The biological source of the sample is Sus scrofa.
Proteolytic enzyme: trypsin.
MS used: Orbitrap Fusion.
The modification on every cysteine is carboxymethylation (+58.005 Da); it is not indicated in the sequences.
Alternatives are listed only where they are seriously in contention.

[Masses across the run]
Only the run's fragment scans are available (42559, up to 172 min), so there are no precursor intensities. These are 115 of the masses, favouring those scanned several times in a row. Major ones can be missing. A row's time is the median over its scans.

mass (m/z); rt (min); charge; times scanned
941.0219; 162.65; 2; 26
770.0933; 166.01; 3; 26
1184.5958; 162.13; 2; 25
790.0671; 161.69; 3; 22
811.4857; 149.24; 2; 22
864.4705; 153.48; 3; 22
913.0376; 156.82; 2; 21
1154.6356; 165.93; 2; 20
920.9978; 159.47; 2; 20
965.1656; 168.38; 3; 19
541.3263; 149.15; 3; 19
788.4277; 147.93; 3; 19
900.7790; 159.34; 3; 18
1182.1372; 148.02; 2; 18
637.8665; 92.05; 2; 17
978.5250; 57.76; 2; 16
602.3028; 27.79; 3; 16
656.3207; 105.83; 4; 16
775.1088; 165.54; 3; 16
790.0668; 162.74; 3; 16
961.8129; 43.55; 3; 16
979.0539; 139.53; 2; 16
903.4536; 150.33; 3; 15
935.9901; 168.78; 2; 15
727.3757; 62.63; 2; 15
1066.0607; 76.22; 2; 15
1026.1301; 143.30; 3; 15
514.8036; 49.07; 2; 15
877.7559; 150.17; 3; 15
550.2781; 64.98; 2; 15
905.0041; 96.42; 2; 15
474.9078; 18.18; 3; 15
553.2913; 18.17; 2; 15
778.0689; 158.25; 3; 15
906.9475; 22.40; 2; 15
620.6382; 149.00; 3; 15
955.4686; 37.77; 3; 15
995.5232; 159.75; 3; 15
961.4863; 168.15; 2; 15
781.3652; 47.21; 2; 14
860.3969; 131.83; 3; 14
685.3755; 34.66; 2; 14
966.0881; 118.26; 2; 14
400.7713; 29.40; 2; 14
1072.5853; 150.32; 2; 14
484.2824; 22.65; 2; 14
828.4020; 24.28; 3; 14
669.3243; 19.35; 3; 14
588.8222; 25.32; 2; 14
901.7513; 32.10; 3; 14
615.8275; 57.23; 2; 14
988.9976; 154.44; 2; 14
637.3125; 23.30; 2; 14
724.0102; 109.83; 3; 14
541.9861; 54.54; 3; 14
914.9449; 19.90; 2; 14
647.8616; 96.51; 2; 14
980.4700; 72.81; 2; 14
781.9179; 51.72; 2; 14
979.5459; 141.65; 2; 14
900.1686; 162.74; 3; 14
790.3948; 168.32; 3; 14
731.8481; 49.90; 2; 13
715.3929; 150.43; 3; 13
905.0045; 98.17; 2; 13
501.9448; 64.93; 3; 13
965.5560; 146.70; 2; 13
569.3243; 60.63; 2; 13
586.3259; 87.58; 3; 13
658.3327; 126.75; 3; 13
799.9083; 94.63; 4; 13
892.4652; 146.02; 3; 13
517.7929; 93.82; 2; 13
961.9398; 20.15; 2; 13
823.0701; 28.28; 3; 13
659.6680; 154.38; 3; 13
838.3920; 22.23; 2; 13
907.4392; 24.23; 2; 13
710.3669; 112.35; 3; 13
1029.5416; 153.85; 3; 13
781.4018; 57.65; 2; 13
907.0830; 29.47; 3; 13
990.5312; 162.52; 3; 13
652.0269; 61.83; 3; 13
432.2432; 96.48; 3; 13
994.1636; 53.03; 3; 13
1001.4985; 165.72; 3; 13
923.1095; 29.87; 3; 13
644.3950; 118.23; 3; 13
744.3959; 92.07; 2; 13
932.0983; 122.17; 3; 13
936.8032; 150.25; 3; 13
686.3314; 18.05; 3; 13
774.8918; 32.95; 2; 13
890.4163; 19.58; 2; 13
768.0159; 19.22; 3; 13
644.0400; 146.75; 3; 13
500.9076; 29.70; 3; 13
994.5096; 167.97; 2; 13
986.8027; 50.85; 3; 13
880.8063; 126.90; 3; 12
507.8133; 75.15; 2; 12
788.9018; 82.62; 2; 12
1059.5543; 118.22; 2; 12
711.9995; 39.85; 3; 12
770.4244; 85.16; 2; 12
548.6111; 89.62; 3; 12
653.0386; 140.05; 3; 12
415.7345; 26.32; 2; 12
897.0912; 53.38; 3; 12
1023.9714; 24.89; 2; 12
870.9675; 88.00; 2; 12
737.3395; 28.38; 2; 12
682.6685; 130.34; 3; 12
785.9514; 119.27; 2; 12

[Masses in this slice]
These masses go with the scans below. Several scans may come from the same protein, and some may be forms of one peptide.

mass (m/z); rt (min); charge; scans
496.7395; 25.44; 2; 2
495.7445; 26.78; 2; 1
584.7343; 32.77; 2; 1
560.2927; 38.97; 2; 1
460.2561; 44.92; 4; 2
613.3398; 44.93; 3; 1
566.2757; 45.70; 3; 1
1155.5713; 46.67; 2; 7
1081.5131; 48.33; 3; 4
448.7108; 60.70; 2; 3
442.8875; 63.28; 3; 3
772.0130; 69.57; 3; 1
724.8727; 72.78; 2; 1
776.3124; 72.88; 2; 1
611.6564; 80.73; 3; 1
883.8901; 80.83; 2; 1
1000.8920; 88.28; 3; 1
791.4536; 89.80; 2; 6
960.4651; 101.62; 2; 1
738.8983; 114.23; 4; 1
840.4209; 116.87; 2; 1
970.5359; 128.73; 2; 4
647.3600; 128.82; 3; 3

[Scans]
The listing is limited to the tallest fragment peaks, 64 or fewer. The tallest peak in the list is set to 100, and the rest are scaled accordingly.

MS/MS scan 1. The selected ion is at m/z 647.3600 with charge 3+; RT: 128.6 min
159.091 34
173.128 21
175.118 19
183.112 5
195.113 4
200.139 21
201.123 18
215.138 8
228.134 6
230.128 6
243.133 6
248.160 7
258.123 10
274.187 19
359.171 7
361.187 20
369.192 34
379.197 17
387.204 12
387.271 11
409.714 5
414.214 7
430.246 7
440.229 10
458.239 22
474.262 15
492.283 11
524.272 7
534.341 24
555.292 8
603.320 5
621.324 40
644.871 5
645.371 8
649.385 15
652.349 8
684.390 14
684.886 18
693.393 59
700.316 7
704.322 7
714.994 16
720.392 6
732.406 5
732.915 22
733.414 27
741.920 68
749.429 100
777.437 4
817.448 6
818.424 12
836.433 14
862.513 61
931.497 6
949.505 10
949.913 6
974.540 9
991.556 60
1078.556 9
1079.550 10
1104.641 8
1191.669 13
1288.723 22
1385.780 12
Assignments: 175.118 y1 +R, 274.187 y2 +V, 387.271 y3 +L, 534.341 y4 +F, 749.429 y6 +TN, 862.513 y7 +L, 991.556 y8 +E, 1104.641 y9 +I, 1191.669 y10 +S, 1288.723 y11 +P, 644.871 y11^2, 1385.780 y12 +P, 693.393 y12^2, 741.920 y13^2 +P, 777.437 y14^2 +A, 201.123 b2 +VT, 387.204 b3 +W, 458.239 b4 +A, 555.292 b5 +P, 652.349 b6 +P, 836.433 b8 +PS, 949.505 b9 +I, 1078.556 b10 +E, 732.406 y6-NH3, 974.540 y8-NH3, 684.390 y12-H2O^2, 684.886 y12-NH3^2, 732.915 y13-H2O^2, 733.414 y13-NH3^2, 183.112 b2-H2O, 369.192 b3-H2O, 440.229 b4-H2O, 818.424 b8-H2O, 931.497 b9-H2O, 173.128 a2, 430.246 a4, 195.113 int(PP), 215.138 int(LT), 230.128 int(WA-CO), 243.133 int(IE), 258.123 int(WA), 359.171 int(TWA), 379.197 int(PPPS), 492.283 int(PPPSI), 524.272 int(PPSIE), 621.324 int(PPPSIE), 159.091 immonium W, 645.371 y11^2 13C, 1079.550 b10 13C
Proposed sequence: VTWAPPPSIELTNFLVR
Probability: 0.99
Also possible: none
Protein: Fibronectin (A0A480HYV8)

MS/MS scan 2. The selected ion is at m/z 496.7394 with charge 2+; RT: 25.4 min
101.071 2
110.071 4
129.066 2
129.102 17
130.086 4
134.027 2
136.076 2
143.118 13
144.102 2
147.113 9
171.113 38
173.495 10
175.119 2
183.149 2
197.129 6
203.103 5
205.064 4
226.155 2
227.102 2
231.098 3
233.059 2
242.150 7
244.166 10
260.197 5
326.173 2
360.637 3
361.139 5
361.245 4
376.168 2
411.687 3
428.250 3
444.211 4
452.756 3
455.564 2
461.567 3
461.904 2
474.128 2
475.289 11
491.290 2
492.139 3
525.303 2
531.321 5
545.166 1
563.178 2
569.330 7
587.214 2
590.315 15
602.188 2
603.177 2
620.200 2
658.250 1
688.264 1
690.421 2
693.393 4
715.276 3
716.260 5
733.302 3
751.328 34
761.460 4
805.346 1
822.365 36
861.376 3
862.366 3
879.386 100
Assignments: 147.113 y1 +K, 260.197 y2 +L, 361.245 y3 +T, 475.289 y4 +N, 590.315 y5 +D, 751.328 y6 +C, 376.168 y6^2, 822.365 y7 +A, 411.687 y7^2, 879.386 y8 +G, 171.113 b2 +LG, 242.150 b3 +A, 129.102 y1-H2O, 130.086 y1-NH3, 805.346 y7-NH3, 861.376 y8-H2O, 862.366 y8-NH3, 715.276 b7-H2O, 716.260 b7-NH3, 143.118 a2, 101.071 int(GA-CO), 129.066 int(GA), 205.064 int(AC-CO), 233.059 int(AC), 444.211 int(DNTL), 492.139 int(CDNT)
Proposed sequence: LGACDNTLK
Probability: 0.99
Also possible: none
Protein: Antithrombin-III (A0A8D1U2U1)

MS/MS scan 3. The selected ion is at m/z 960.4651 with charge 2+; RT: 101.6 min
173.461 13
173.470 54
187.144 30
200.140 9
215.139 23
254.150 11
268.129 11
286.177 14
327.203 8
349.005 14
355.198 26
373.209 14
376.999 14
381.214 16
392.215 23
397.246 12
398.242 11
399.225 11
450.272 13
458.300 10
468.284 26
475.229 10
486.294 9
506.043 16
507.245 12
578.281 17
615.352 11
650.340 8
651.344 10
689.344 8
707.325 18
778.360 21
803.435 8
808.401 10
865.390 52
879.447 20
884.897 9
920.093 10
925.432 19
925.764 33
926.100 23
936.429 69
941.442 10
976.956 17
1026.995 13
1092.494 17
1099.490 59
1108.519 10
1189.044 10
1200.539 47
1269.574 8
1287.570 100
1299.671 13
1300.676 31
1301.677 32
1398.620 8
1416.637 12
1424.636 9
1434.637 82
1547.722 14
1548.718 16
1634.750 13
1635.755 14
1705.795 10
Assignments: 392.215 y4, 507.245 y5 +D, 578.281 y6 +A, 707.325 y7 +E, 778.360 y8 +A, 865.390 y9 +S, 936.429 y10 +A, 1099.490 y11 +Y, 1200.539 y12 +T, 1287.570 y13 +S, 1434.637 y14 +F, 1547.722 y15 +L, 1634.750 y16 +S, 1705.795 y17 +A, 215.139 b2 +TL, 286.177 b3 +A, 373.209 b4 +S, 486.294 b5 +L, 1269.574 y13-H2O, 1416.637 y14-H2O, 355.198 b4-H2O, 468.284 b5-H2O, 615.352 b6-H2O, 803.435 b8-H2O, 187.144 a2, 458.300 a5, 1548.718 y15 13C, 1635.755 y16 13C
Proposed sequence: TLASLFSTYASAEADSGTK
Probability: 0.99
Also possible: none
Protein: Myosin-8 (MYH8, A0A8D1Q7A9)

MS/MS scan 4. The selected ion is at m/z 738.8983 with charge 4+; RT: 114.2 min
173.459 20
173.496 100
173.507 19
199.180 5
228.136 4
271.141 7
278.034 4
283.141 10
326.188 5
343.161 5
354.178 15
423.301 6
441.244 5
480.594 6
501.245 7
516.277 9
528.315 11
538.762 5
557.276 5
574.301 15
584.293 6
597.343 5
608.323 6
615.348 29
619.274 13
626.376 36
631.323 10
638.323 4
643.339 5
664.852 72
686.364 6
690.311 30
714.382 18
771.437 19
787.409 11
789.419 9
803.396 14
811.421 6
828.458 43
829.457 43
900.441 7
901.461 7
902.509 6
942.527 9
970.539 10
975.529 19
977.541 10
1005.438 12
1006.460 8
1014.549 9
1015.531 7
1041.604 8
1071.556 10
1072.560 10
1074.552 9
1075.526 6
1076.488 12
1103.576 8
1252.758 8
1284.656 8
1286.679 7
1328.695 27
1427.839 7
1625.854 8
Assignments: 528.315 y6, 615.348 y7 +S, 771.437 y9 +GV, 828.458 y10 +G, 975.529 y11 +F, 1103.576 y13 +GA, 1328.695 y16 +PGA, 664.852 y16^2, 714.382 y17^2 +V, 271.141 b3 +AAQ, 574.301 b6 +FGV, 631.323 b7 +G, 787.409 b9 +GV, 901.461 b11 +GG, 1014.549 b12 +L, 1071.556 b13 +G, 1284.656 b16 +VGG, 597.343 y7-H2O, 811.421 y10-NH3, 557.276 b6-NH3, 228.136 int(GGL), 283.141 int(PGAG), 354.178 int(PGAGA), 501.245 int(PGAGAF), 829.457 y10 13C, 1072.560 b13 13C
Proposed sequence: AAQFGVGGVGGLGVGGLGAVPGAGAFGGVSPAAAAK
Probability: 0.90
Also possible: none
Protein: Elastin (A0A480N1Y7)

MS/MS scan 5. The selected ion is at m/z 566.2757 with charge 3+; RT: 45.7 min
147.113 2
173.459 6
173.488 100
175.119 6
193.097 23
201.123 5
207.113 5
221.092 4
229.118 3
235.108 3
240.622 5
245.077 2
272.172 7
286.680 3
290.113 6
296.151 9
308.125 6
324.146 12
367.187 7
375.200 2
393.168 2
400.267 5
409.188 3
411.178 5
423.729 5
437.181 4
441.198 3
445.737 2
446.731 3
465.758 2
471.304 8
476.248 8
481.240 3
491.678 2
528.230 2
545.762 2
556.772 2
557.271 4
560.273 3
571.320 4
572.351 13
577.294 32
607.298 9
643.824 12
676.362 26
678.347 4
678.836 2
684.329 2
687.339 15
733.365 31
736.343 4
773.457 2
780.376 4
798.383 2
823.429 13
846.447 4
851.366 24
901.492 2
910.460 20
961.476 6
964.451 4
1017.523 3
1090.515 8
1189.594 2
Assignments: 175.119 y1 +R, 272.172 y2 +P, 400.267 y3 +K, 471.304 y4 +A, 572.351 y5 +T, 286.680 y5^2, 733.365 y6 +C, 367.187 y6^2, 846.447 y7 +I, 423.729 y7^2, 961.476 y8 +D, 481.240 y8^2, 1090.515 y9 +E, 545.762 y9^2, 1189.594 y10 +V, 643.824 y11^2 +P, 687.339 y12^2 +S, 780.376 y13^2 +W, 324.146 b2 +HW, 411.178 b3 +S, 607.298 b5 +PV, 736.343 b6 +E, 851.366 b7 +D, 964.451 b8 +I, 393.168 b3-H2O, 296.151 a2, 560.273 precursor-H2O^3, 201.123 int(VE-CO), 229.118 int(VE), 245.077 int(ED), 441.198 int(PVED)
Proposed sequence: HWSPVEDICTAKPR
Probability: 0.99
Also possible: none
Protein: Antithrombin-III (A0A8D1U2U1)
Likely co-fragmented peptide: GYSFVTTAER (2+), giving 221.092 b2, 308.125 b3, 375.200 y3, 476.248 y4, 577.294 y5, 676.362 y6, 823.429 y7, 910.460 y8

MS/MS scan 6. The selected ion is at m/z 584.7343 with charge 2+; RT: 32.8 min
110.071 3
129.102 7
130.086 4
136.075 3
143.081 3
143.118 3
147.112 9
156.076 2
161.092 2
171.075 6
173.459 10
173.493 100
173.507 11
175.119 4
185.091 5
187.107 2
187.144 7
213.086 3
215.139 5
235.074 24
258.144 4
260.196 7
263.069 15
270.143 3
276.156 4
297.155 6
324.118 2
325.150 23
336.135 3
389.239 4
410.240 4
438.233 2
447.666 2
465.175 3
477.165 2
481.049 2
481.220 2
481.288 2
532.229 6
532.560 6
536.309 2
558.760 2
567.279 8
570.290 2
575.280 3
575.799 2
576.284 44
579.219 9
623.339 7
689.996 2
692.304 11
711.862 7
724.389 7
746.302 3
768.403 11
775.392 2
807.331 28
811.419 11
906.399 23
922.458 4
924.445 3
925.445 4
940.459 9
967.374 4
Assignments: 175.119 y1 +R, 336.135 y2 +C, 465.175 y3 +E, 579.219 y4 +N, 692.304 y5 +I, 807.331 y6 +D, 906.399 y7 +V, 263.069 b2 +TC, 477.165 b4 +VD, 235.074 a2
Proposed sequence: TCVDINECR
Probability: 0.99
Also possible: none
Protein: Fibulin-1 (FBLN1, A0A4X1VYX8)
Likely co-fragmented peptide: QTESTSFLEK (2+), giving 147.112 y1, 276.156 y2, 389.239 y3, 536.309 y4, 623.339 y5, 724.389 y6, 811.419 y7, 940.459 y8

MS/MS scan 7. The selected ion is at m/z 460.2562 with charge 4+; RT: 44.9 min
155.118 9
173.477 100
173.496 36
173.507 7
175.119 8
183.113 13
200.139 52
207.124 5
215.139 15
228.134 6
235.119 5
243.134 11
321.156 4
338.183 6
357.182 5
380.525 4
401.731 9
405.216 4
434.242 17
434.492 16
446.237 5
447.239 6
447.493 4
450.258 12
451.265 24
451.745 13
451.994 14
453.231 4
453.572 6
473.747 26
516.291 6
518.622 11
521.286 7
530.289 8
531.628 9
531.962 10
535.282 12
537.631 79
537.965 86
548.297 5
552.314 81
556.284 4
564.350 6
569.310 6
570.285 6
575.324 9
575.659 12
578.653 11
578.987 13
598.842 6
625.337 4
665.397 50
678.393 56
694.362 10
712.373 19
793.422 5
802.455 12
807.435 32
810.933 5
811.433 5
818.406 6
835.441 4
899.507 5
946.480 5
Assignments: 175.119 y1 +R, 338.183 y2 +Y, 451.265 y3 +I, 552.314 y4 +T, 665.397 y5 +I, 802.455 y6 +H, 401.731 y6^2, 899.507 y7 +P, 450.258 y7^2, 598.842 y10^2 +PLS, 518.622 y13^3 +SNR, 537.631 y14^3 +G, 575.324 y15^3 +L, 228.134 b2 +NL, 321.156 y2-NH3, 434.242 y3-NH3, 535.282 y4-NH3, 835.441 b8-NH3, 200.139 a2, 537.965 y14^3 13C, 575.659 y15^3 13C
Proposed sequence: NLGSNRPLSPHITIYR
Probability: 0.99
Also possible: none
Protein: Succinate dehydrogenase cytochrome b560 subunit, mitochondrial (SDHC, D0VWV4)

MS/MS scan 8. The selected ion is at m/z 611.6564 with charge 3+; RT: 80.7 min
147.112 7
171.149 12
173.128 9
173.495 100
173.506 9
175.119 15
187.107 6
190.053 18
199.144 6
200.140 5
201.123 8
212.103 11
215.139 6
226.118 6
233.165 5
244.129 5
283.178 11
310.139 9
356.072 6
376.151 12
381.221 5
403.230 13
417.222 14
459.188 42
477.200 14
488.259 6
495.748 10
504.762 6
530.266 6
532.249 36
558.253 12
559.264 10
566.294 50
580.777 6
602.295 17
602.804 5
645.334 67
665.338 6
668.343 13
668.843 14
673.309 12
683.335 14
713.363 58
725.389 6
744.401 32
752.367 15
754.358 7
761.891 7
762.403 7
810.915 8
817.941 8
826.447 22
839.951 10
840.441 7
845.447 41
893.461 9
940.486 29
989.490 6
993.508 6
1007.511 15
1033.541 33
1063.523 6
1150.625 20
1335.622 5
Assignments: 175.119 y1 +R, 403.230 y3 +VE, 566.294 y4 +Y, 713.363 y5 +F, 826.447 y6 +L, 940.486 y7 +N, 1150.625 y9 +PL, 761.891 y12^2 +DKE, 839.951 y14^2 +GV, 212.103 b3 +GPG, 683.335 b7, 893.461 b9 +PL, 1007.511 b10 +N, 495.748 b10-NH3^2
Proposed sequence: GPGVDKEPLNLFYVER
Probability: 0.99
Also possible: none
Protein: Desmocollin 2 (DSC2, A0A8D1HXR8)

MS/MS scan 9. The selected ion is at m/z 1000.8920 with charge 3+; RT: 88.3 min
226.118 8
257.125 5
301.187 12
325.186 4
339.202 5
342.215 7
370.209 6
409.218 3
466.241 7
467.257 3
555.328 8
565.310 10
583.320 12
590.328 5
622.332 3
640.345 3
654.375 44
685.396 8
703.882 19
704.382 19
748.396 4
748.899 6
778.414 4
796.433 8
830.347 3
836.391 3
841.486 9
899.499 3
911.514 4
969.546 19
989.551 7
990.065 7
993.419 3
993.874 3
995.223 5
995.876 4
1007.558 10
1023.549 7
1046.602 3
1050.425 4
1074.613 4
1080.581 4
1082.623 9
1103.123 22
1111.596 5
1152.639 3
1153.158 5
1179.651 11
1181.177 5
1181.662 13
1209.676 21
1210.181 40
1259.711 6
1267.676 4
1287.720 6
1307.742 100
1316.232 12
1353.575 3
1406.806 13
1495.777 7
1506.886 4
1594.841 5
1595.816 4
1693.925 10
Assignments: 301.187 y3 +PGK, 685.396 y8, 841.486 y10 +GV, 969.546 y12 +GA, 1082.623 y13 +L, 1307.742 y15 +PQ, 654.375 y15^2, 1406.806 y16 +V, 911.514 y21^2, 989.551 y23^2 +GV, 1074.613 y25^2 +GL, 1103.123 y26^2 +G, 1152.639 y27^2 +V, 1181.177 y28^2 +G, 1209.676 y29^2 +G, 1287.720 y31^2 +GV, 1316.232 y32^2 +G, 257.125 b4, 370.209 b5 +L, 583.320 b8 +GGV, 640.345 b9 +G, 796.433 b11 +GV, 1023.549 b14 +GGL, 1080.581 b15 +G, 1179.651 b16 +V, 1495.777 b20, 1594.841 b21 +V, 1693.925 b22 +V, 409.218 b6-H2O, 466.241 b7-H2O, 565.310 b8-H2O, 622.332 b9-H2O, 778.414 b11-H2O, 342.215 a5, 555.328 a8, 995.223 precursor-NH3^3, 226.118 int(PQ), 325.186 int(VPQ), 339.202 int(PQL), 1210.181 y29^2 13C
Proposed sequence: AGAGLGGVGGVGGLGVSTGAVVPQLGAGVGAGAKPGK
Probability: 0.99
Also possible: none
Protein: Elastin (A0A480N1Y7)

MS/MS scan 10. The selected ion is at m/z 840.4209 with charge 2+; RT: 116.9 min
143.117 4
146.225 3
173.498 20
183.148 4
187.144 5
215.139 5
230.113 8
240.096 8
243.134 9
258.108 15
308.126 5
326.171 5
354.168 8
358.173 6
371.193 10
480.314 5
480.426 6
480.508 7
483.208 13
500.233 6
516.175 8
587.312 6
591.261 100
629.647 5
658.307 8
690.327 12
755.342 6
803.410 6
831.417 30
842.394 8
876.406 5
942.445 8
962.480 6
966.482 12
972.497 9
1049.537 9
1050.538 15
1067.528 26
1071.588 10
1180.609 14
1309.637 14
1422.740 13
Assignments: 308.126 y2 +CK, 591.261 y4 +PW, 690.327 y5 +V, 803.410 y6 +L, 966.482 y7 +Y, 1067.528 y8 +T, 1180.609 y9 +I, 1309.637 y10 +E, 1422.740 y11 +I, 258.108 b2 +QE, 371.193 b3 +I, 500.233 b4 +E, 240.096 b2-H2O, 354.168 b3-NH3, 483.208 b4-NH3, 972.497 b8-H2O, 1071.588 b9-H2O, 230.113 a2, 831.417 precursor-H2O^2, 187.144 int(IT-CO), 215.139 int(IT), 243.134 int(EI)
Proposed sequence: QEIEITYLVPWCK
Probability: 0.99
Also possible: none
Protein: a variant or close relative of Protein NipSnap homolog 3A isoform 1 (A0A480TU09)

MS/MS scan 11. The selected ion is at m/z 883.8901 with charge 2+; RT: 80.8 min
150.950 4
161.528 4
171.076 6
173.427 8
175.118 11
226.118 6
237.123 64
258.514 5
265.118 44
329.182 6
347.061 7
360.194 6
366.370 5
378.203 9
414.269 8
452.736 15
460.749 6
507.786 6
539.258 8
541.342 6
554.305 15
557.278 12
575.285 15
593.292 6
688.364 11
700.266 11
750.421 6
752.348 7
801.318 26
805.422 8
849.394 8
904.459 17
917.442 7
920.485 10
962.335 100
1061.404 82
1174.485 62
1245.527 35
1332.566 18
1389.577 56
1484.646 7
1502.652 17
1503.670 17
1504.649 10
Assignments: 175.118 y1 +R, 539.258 y5, 700.266 y6 +C, 801.318 y7 +T, 962.335 y8 +C, 1061.404 y9 +V, 1174.485 y10 +L, 1245.527 y11 +A, 1332.566 y12 +S, 1389.577 y13 +G, 1502.652 y14 +L, 265.118 b2 +TY, 378.203 b3 +L, 593.292 b6 +GSA, 1484.646 y14-H2O, 360.194 b3-H2O, 575.285 b6-H2O, 688.364 b7-H2O, 237.123 a2, 329.182 int(LGSA)
Proposed sequence: TYLGSALVCTCYGGSR
Probability: 0.99
Also possible: none
Protein: Fibronectin (A0A480HYV8)

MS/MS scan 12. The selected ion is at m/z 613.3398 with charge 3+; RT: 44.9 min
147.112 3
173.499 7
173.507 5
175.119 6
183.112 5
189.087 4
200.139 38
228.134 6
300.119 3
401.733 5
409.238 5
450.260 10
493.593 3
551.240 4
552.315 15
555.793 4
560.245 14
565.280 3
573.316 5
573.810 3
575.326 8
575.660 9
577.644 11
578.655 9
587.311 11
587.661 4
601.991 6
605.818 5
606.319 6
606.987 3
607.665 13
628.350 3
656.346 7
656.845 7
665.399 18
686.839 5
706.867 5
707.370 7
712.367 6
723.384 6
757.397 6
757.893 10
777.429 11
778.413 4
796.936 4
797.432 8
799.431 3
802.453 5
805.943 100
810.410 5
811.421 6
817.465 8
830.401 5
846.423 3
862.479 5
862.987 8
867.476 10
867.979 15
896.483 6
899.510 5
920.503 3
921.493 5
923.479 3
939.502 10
The same neutral mass as scan 7, in a different charge state and at about the same time. The peaks in common include that scan's y1, y4, y5, y6, y6^2, y7, y7^2 and y15^3.
Assignments: 175.119 y1 +R, 552.315 y4 +TIY, 665.399 y5 +I, 802.453 y6 +H, 401.733 y6^2, 899.510 y7 +P, 450.260 y7^2, 777.429 y13^2, 805.943 y14^2 +G, 862.479 y15^2 +L, 575.326 y15^3, 228.134 b2 +NL, 939.502 b9, 587.311 b11^2 +PH, 796.936 y14-H2O^2, 797.432 y14-NH3^2, 921.493 b9-H2O, 200.139 a2, 607.665 precursor-NH3^3, 575.660 y15^3 13C, 862.987 y15^2 13C
Proposed sequence: NLGSNRPLSPHITIYR
Probability: 0.99
Also possible: none
Protein: Succinate dehydrogenase cytochrome b560 subunit, mitochondrial (SDHC, D0VWV4)

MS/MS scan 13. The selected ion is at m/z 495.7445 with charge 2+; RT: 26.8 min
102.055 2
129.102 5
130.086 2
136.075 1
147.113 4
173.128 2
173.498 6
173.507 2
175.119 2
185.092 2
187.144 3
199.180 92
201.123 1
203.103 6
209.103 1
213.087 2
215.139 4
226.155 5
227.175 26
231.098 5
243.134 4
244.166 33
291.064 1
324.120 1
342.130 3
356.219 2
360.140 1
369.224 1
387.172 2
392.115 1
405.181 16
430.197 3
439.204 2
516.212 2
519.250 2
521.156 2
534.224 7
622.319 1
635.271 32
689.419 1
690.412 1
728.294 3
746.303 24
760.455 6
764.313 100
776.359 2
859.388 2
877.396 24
Assignments: 147.113 y1 +K, 244.166 y2 +P, 405.181 y3 +C, 534.224 y4 +E, 635.271 y5 +T, 764.313 y6 +E, 877.396 y7 +L, 439.204 y7^2, 227.175 b2 +LL, 356.219 b3 +E, 129.102 y1-H2O, 130.086 y1-NH3, 226.155 y2-H2O, 387.172 y3-H2O, 516.212 y4-H2O, 746.303 y6-H2O, 859.388 y7-H2O, 430.197 y7-H2O^2, 199.180 a2, 203.103 int(ET-CO), 213.087 int(ET-H2O), 215.139 int(LE-CO), 231.098 int(ET), 243.134 int(LE), 291.064 int(EC), 342.130 int(ETE-H2O), 360.140 int(ETE), 392.115 int(TEC), 521.156 int(ETEC), 102.055 immonium E
Proposed sequence: LLETECPK
Probability: 0.99
Also possible: none
Protein: Protein S100 (S100A8, C3S7K5)

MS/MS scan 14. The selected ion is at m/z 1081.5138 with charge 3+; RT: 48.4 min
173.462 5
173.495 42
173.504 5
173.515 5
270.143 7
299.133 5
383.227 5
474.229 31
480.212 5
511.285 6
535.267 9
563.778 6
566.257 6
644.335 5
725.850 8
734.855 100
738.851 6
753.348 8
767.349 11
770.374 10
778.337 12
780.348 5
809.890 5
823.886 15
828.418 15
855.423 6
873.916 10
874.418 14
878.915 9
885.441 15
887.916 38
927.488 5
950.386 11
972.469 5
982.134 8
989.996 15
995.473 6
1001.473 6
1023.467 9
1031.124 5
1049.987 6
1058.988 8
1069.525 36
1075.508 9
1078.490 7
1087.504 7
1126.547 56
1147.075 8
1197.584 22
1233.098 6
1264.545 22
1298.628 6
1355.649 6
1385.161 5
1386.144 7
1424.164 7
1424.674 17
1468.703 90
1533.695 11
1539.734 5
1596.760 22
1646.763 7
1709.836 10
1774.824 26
Assignments: none made
Proposed sequence: unidentified

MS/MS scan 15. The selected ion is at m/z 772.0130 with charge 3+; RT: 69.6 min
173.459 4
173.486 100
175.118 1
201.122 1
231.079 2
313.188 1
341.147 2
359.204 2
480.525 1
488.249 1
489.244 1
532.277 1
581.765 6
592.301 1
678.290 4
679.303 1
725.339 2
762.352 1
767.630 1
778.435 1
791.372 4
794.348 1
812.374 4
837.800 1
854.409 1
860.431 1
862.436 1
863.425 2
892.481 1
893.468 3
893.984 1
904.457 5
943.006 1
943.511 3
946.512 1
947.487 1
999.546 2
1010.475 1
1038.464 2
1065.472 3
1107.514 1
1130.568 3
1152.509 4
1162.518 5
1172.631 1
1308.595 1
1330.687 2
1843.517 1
Assignments: 175.118 y1 +R, 678.290 y5, 791.372 y6 +I, 904.457 y7 +L, 1065.472 y8 +C, 1162.518 y9 +P, 581.765 y9^2, 725.339 b7, 812.374 b8 +S, 1038.464 b10 +PE, 1152.509 b11 +N, 1010.475 a10, 341.147 int(PEN)
Proposed sequence: SVGSHWASPENPCLINECVR
Probability: 0.90
Also possible: none
Protein: von Willebrand factor (VWF, Q28833)

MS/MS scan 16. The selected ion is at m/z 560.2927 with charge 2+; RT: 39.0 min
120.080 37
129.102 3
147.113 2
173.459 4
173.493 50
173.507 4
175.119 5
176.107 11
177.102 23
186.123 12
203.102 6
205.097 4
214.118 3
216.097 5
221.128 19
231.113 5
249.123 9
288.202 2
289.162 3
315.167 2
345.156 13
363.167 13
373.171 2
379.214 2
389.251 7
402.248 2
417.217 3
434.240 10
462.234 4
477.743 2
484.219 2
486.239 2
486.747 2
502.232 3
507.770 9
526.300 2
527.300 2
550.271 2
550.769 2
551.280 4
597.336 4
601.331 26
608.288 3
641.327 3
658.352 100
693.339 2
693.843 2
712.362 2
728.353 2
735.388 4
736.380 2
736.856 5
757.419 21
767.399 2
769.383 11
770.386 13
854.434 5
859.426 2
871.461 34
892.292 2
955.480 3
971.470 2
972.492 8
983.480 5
Assignments: 175.119 y1 +R, 288.202 y2 +I, 389.251 y3 +T, 601.331 y5 +PD, 658.352 y6 +G, 757.419 y7 +V, 379.214 y7^2, 871.461 y8 +N, 249.123 b2 +FT, 363.167 b3 +N, 462.234 b4 +V, 641.327 y6-NH3, 854.434 y8-NH3, 955.480 y9-NH3, 231.113 b2-H2O, 345.156 b3-H2O, 502.232 b5-NH3, 221.128 a2, 434.240 a4, 186.123 int(NV-CO), 214.118 int(NV), 216.097 int(TN), 315.167 int(TNV), 120.080 immonium F
Proposed sequence: FTNVGPDTIR
Probability: 0.99
Also possible: none
Protein: Fibronectin (A0A480HYV8)

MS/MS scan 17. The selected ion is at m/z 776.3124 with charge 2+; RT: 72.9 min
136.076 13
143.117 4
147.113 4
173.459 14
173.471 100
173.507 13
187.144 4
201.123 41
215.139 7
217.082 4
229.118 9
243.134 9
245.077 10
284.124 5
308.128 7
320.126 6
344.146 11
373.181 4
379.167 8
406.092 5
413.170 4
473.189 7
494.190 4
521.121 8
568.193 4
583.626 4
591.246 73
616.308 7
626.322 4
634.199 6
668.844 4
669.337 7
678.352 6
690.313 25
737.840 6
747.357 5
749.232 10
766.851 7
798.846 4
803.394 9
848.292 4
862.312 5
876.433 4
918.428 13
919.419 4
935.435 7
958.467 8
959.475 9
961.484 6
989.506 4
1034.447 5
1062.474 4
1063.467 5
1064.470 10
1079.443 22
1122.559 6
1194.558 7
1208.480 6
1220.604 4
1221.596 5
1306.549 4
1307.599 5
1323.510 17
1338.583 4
Assignments: 147.113 y1 +K, 308.128 y2 +C, 379.167 y3 +A, 494.190 y4 +D, 591.246 y5 +P, 690.313 y6 +V, 803.394 y7 +I, 918.428 y8 +D, 1079.443 y9 +C, 1208.480 y10 +E, 1323.510 y11 +D, 229.118 b2 +DI, 344.146 b3 +D, 473.189 b4 +E, 634.199 b5 +C, 749.232 b6 +D, 862.312 b7 +I, 201.123 a2, 217.082 int(DE-CO), 245.077 int(DE), 284.124 int(PDA), 406.092 int(DEC), 521.121 int(DECD)
Proposed sequence: DIDECDIVPDACK
Probability: 0.99
Also possible: none
Protein: EGF-containing fibulin-like extracellular matrix protein 1 (EFEMP1, A0A4X1WBU1)

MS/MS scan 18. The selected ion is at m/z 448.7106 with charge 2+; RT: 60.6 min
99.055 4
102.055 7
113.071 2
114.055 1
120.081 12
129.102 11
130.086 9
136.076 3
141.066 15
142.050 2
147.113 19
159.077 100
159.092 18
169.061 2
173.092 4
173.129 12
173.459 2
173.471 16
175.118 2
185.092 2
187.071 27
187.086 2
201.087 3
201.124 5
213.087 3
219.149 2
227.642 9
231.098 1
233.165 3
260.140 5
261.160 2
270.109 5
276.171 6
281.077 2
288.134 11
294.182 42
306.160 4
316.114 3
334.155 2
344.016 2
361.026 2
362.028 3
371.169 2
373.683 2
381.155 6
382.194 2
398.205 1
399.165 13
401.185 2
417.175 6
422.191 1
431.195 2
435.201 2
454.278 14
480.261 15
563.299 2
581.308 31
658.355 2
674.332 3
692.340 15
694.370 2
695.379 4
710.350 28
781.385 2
Assignments: 147.113 y1 +K, 294.182 y2 +F, 480.261 y3 +W, 581.308 y4 +T, 710.350 y5 +E, 781.385 y6 +A, 187.071 b2 +DA, 316.114 b3 +E, 129.102 y1-H2O, 130.086 y1-NH3, 276.171 y2-H2O, 563.299 y4-H2O, 692.340 y5-H2O, 382.194 y6-H2O^2, 169.061 b2-H2O, 159.077 a2, 173.092 int(AE-CO), 201.087 int(AE), 213.087 int(ET-H2O), 231.098 int(ET), 260.140 int(TW-CO), 288.134 int(TW), 306.160 int(WF-CO), 334.155 int(WF), 399.165 int(ETW-H2O), 417.175 int(ETW), 435.201 int(TWF), 102.055 immonium E, 120.081 immonium F, 159.092 immonium W
Proposed sequence: DAETWFK
Probability: 0.99
Also possible: none
Protein: Protein S100 (S100A8, C3S7K5)

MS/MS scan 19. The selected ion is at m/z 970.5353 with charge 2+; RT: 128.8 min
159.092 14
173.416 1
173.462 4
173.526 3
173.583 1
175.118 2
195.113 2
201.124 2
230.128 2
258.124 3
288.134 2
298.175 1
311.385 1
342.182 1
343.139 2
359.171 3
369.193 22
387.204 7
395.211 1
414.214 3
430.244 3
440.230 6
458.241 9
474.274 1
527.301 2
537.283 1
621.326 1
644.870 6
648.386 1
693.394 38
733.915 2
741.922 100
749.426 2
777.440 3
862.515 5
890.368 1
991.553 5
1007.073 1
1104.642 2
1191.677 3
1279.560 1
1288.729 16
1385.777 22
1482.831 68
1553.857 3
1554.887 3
The same neutral mass as scan 1, at another charge and at about the same time. The peaks in common include that scan's y9, y10, y11, y11^2, y12, y12^2, y13^2 and y14^2.
Assignments: 175.118 y1 +R, 648.386 y5, 749.426 y6 +T, 862.515 y7 +L, 991.553 y8 +E, 1104.642 y9 +I, 1191.677 y10 +S, 1288.729 y11 +P, 644.870 y11^2, 1385.777 y12 +P, 693.394 y12^2, 1482.831 y13 +P, 741.922 y13^2, 1553.857 y14 +A, 777.440 y14^2, 201.124 b2 +VT, 387.204 b3 +W, 458.241 b4 +A, 369.193 b3-H2O, 440.230 b4-H2O, 537.283 b5-H2O, 430.244 a4, 195.113 int(PP), 230.128 int(WA-CO), 258.124 int(WA), 288.134 int(TW), 298.175 int(PSI), 359.171 int(TWA), 474.274 int(NFLV), 621.326 int(PPPSIE), 159.092 immonium W
Proposed sequence: VTWAPPPSIELTNFLVR
Probability: 0.99
Also possible: none
Protein: Fibronectin (A0A480HYV8)

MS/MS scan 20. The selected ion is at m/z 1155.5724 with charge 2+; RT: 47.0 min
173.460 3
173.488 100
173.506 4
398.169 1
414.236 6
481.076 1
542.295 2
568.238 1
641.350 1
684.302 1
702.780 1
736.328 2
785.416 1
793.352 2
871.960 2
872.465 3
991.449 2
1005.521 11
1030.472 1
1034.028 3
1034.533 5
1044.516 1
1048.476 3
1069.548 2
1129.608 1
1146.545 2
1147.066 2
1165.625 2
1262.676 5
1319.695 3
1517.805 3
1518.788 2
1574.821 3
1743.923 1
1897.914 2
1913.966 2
Assignments: 684.302 y6, 991.449 y9 +GSY, 1574.821 y14, 736.328 b7, 1319.695 b12, 1146.545 precursor-H2O^2, 1147.066 precursor-NH3^2
Proposed sequence: ALSGYM[Oxidation]PKSRIVGSYGSSMFR
Probability: 0.60
Also possible: none
Protein: Uncharacterized protein (A0A8D1D4X8), if the peptide is right

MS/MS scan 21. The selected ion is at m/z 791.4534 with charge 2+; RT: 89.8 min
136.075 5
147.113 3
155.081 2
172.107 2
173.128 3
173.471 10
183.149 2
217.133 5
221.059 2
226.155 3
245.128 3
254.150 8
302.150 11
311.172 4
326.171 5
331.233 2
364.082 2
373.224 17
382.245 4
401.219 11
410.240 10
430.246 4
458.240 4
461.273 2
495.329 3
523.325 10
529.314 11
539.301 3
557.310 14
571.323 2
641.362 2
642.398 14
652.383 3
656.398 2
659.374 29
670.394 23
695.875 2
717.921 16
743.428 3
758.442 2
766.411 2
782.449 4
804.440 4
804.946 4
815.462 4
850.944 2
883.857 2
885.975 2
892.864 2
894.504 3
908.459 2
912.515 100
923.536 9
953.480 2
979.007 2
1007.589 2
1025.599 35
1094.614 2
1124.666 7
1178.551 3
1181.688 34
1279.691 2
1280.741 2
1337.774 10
Assignments: 147.113 y1 +K, 461.273 y5, 659.374 y7 +PT, 758.442 y8 +V, 815.462 y9 +G, 912.515 y10 +P, 1025.599 y11 +L, 1124.666 y12 +V, 1181.688 y13 +G, 1337.774 y15 +GV, 717.921 y16^2 +P, 245.128 b2 +FP, 302.150 b3 +G, 401.219 b4 +V, 458.240 b5 +G, 557.310 b6 +V, 670.394 b7 +L, 923.536 b10 +PGV, 641.362 y7-H2O, 894.504 y10-H2O, 1007.589 y11-H2O, 539.301 b6-H2O, 652.383 b7-H2O, 217.133 a2, 373.224 a4, 430.246 a5, 529.314 a6, 642.398 a7, 782.449 precursor-H2O^2, 155.081 int(PG), 254.150 int(PGV), 311.172 int(PGVG), 410.240 int(PGVGV), 523.325 int(PGVGVL)
Proposed sequence: FPGVGVLPGVPTGTGVK
Probability: 0.99
Also possible: none
Protein: Elastin (A0A480N1Y7)

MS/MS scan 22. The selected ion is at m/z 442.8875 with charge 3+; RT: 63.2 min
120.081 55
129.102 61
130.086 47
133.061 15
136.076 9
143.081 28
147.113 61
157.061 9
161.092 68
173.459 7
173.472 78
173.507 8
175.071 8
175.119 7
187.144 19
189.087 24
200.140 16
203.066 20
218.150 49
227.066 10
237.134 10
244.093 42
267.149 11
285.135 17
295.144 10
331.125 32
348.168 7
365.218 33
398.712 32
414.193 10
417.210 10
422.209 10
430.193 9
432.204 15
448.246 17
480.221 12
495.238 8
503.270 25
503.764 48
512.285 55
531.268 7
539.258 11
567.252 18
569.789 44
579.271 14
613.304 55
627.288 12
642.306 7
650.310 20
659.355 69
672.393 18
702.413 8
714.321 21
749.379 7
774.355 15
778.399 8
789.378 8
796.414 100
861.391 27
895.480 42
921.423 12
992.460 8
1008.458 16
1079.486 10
Assignments: 147.113 y1 +K, 218.150 y2 +A, 365.218 y3 +F, 512.285 y4 +F, 659.355 y5 +F, 796.414 y6 +H, 398.712 y6^2, 895.480 y7 +V, 448.246 y7^2, 569.789 y9^2 +DQ, 613.304 y10^2 +S, 189.087 b2 +TS, 129.102 y1-H2O, 130.086 y1-NH3, 200.140 y2-H2O, 503.764 y8-NH3^2, 161.092 a2, 175.071 int(SD-CO), 203.066 int(SD), 237.134 int(VH), 244.093 int(DQ), 267.149 int(FF-CO), 285.135 int(HF), 295.144 int(FF), 331.125 int(SDQ), 430.193 int(SDQV), 432.204 int(HFF), 480.221 int(DQVH), 531.268 int(VHFF), 579.271 int(HFFF), 120.081 immonium F
Proposed sequence: TSDQVHFFFAK
Probability: 0.99
Also possible: none
Protein: Antithrombin-III (A0A8D1U2U1)

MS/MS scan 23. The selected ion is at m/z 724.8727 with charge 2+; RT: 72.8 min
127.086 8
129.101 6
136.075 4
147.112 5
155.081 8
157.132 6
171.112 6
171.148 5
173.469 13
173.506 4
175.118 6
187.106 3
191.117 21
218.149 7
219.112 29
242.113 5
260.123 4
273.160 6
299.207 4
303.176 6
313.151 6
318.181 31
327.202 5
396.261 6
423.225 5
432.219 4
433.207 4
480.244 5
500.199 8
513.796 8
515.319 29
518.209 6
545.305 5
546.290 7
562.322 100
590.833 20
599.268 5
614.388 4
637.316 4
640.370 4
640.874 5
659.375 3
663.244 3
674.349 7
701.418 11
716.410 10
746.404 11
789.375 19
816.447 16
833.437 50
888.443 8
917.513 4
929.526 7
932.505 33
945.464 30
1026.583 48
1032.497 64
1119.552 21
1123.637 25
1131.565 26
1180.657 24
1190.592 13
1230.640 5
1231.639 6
Assignments: 175.118 y1 +R, 303.176 y2 +Q, 432.219 y3 +E, 545.305 y4 +L, 674.349 y5 +E, 789.375 y6 +D, 888.443 y7 +V, 945.464 y8 +G, 1032.497 y9 +S, 1131.565 y10 +V, 1230.640 y11 +V, 219.112 b2 +AF, 318.181 b3 +V, 191.117 a2, 1231.639 y11 13C
Proposed sequence: AFVVSGVDELEQR
Probability: 0.99
Also possible: none
Protein: von Willebrand factor (VWF, Q28833)

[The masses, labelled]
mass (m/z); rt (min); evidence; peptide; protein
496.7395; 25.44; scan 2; LGACDNTLK; Antithrombin-III (A0A8D1U2U1)
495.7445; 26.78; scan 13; LLETECPK; S100A8
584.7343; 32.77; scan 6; TCVDINECR; FBLN1
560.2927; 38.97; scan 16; FTNVGPDTIR; Fibronectin (A0A480HYV8)
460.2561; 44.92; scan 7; NLGSNRPLSPHITIYR; SDHC
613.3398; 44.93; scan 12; NLGSNRPLSPHITIYR; SDHC
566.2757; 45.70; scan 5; HWSPVEDICTAKPR; Antithrombin-III (A0A8D1U2U1)
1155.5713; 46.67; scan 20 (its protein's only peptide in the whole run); ALSGYM[Oxidation]PKSRIVGSYGSSMFR (uncertain); Uncharacterized protein (A0A8D1D4X8), if the peptide is right (rests on one peptide)
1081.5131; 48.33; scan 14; unknown; -
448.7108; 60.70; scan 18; DAETWFK; S100A8
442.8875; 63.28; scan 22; TSDQVHFFFAK; Antithrombin-III (A0A8D1U2U1)
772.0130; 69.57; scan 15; SVGSHWASPENPCLINECVR; VWF
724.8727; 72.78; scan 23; AFVVSGVDELEQR; VWF
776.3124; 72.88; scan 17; DIDECDIVPDACK; EFEMP1
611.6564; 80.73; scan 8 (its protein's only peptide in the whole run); GPGVDKEPLNLFYVER; DSC2 (rests on one peptide)
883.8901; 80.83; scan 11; TYLGSALVCTCYGGSR; Fibronectin (A0A480HYV8)
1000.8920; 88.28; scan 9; AGAGLGGVGGVGGLGVSTGAVVPQLGAGVGAGAKPGK; Elastin (A0A480N1Y7)
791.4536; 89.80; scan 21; FPGVGVLPGVPTGTGVK; Elastin (A0A480N1Y7)
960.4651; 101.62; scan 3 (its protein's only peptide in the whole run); TLASLFSTYASAEADSGTK; MYH8 (rests on one peptide)
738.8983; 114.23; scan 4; AAQFGVGGVGGLGVGGLGAVPGAGAFGGVSPAAAAK; Elastin (A0A480N1Y7)
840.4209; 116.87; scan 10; QEIEITYLVPWCK; a variant or close relative of Protein NipSnap homolog 3A isoform 1 (A0A480TU09)
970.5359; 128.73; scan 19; VTWAPPPSIELTNFLVR; Fibronectin (A0A480HYV8)
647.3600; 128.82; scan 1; VTWAPPPSIELTNFLVR; Fibronectin (A0A480HYV8)

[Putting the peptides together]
- Scans 1, 11, 16 and 19: 3 peptides of Fibronectin (A0A480HYV8). These scans cover residues 68-83 and 1276-1302 of its 2177 residues.
- Scans 2, 5 and 22: 3 peptides of Antithrombin-III (A0A8D1U2U1). These scans cover residues 42-55, 134-142 and 157-167 of its 472 residues.
- Scans 4, 9 and 21: 3 peptides of Elastin (A0A480N1Y7). These scans cover residues 109-145, 167-183 and 651-686 of its 770 residues.
- Scans 13 and 18: 2 peptides of Protein S100 (S100A8, C3S7K5). These scans cover residues 37-44 and 50-56 of its 89 residues.
- Scans 15 and 23: 2 peptides of von Willebrand factor (VWF, Q28833). These scans cover residues 1107-1119 and 2185-2204 of its 2482 residues.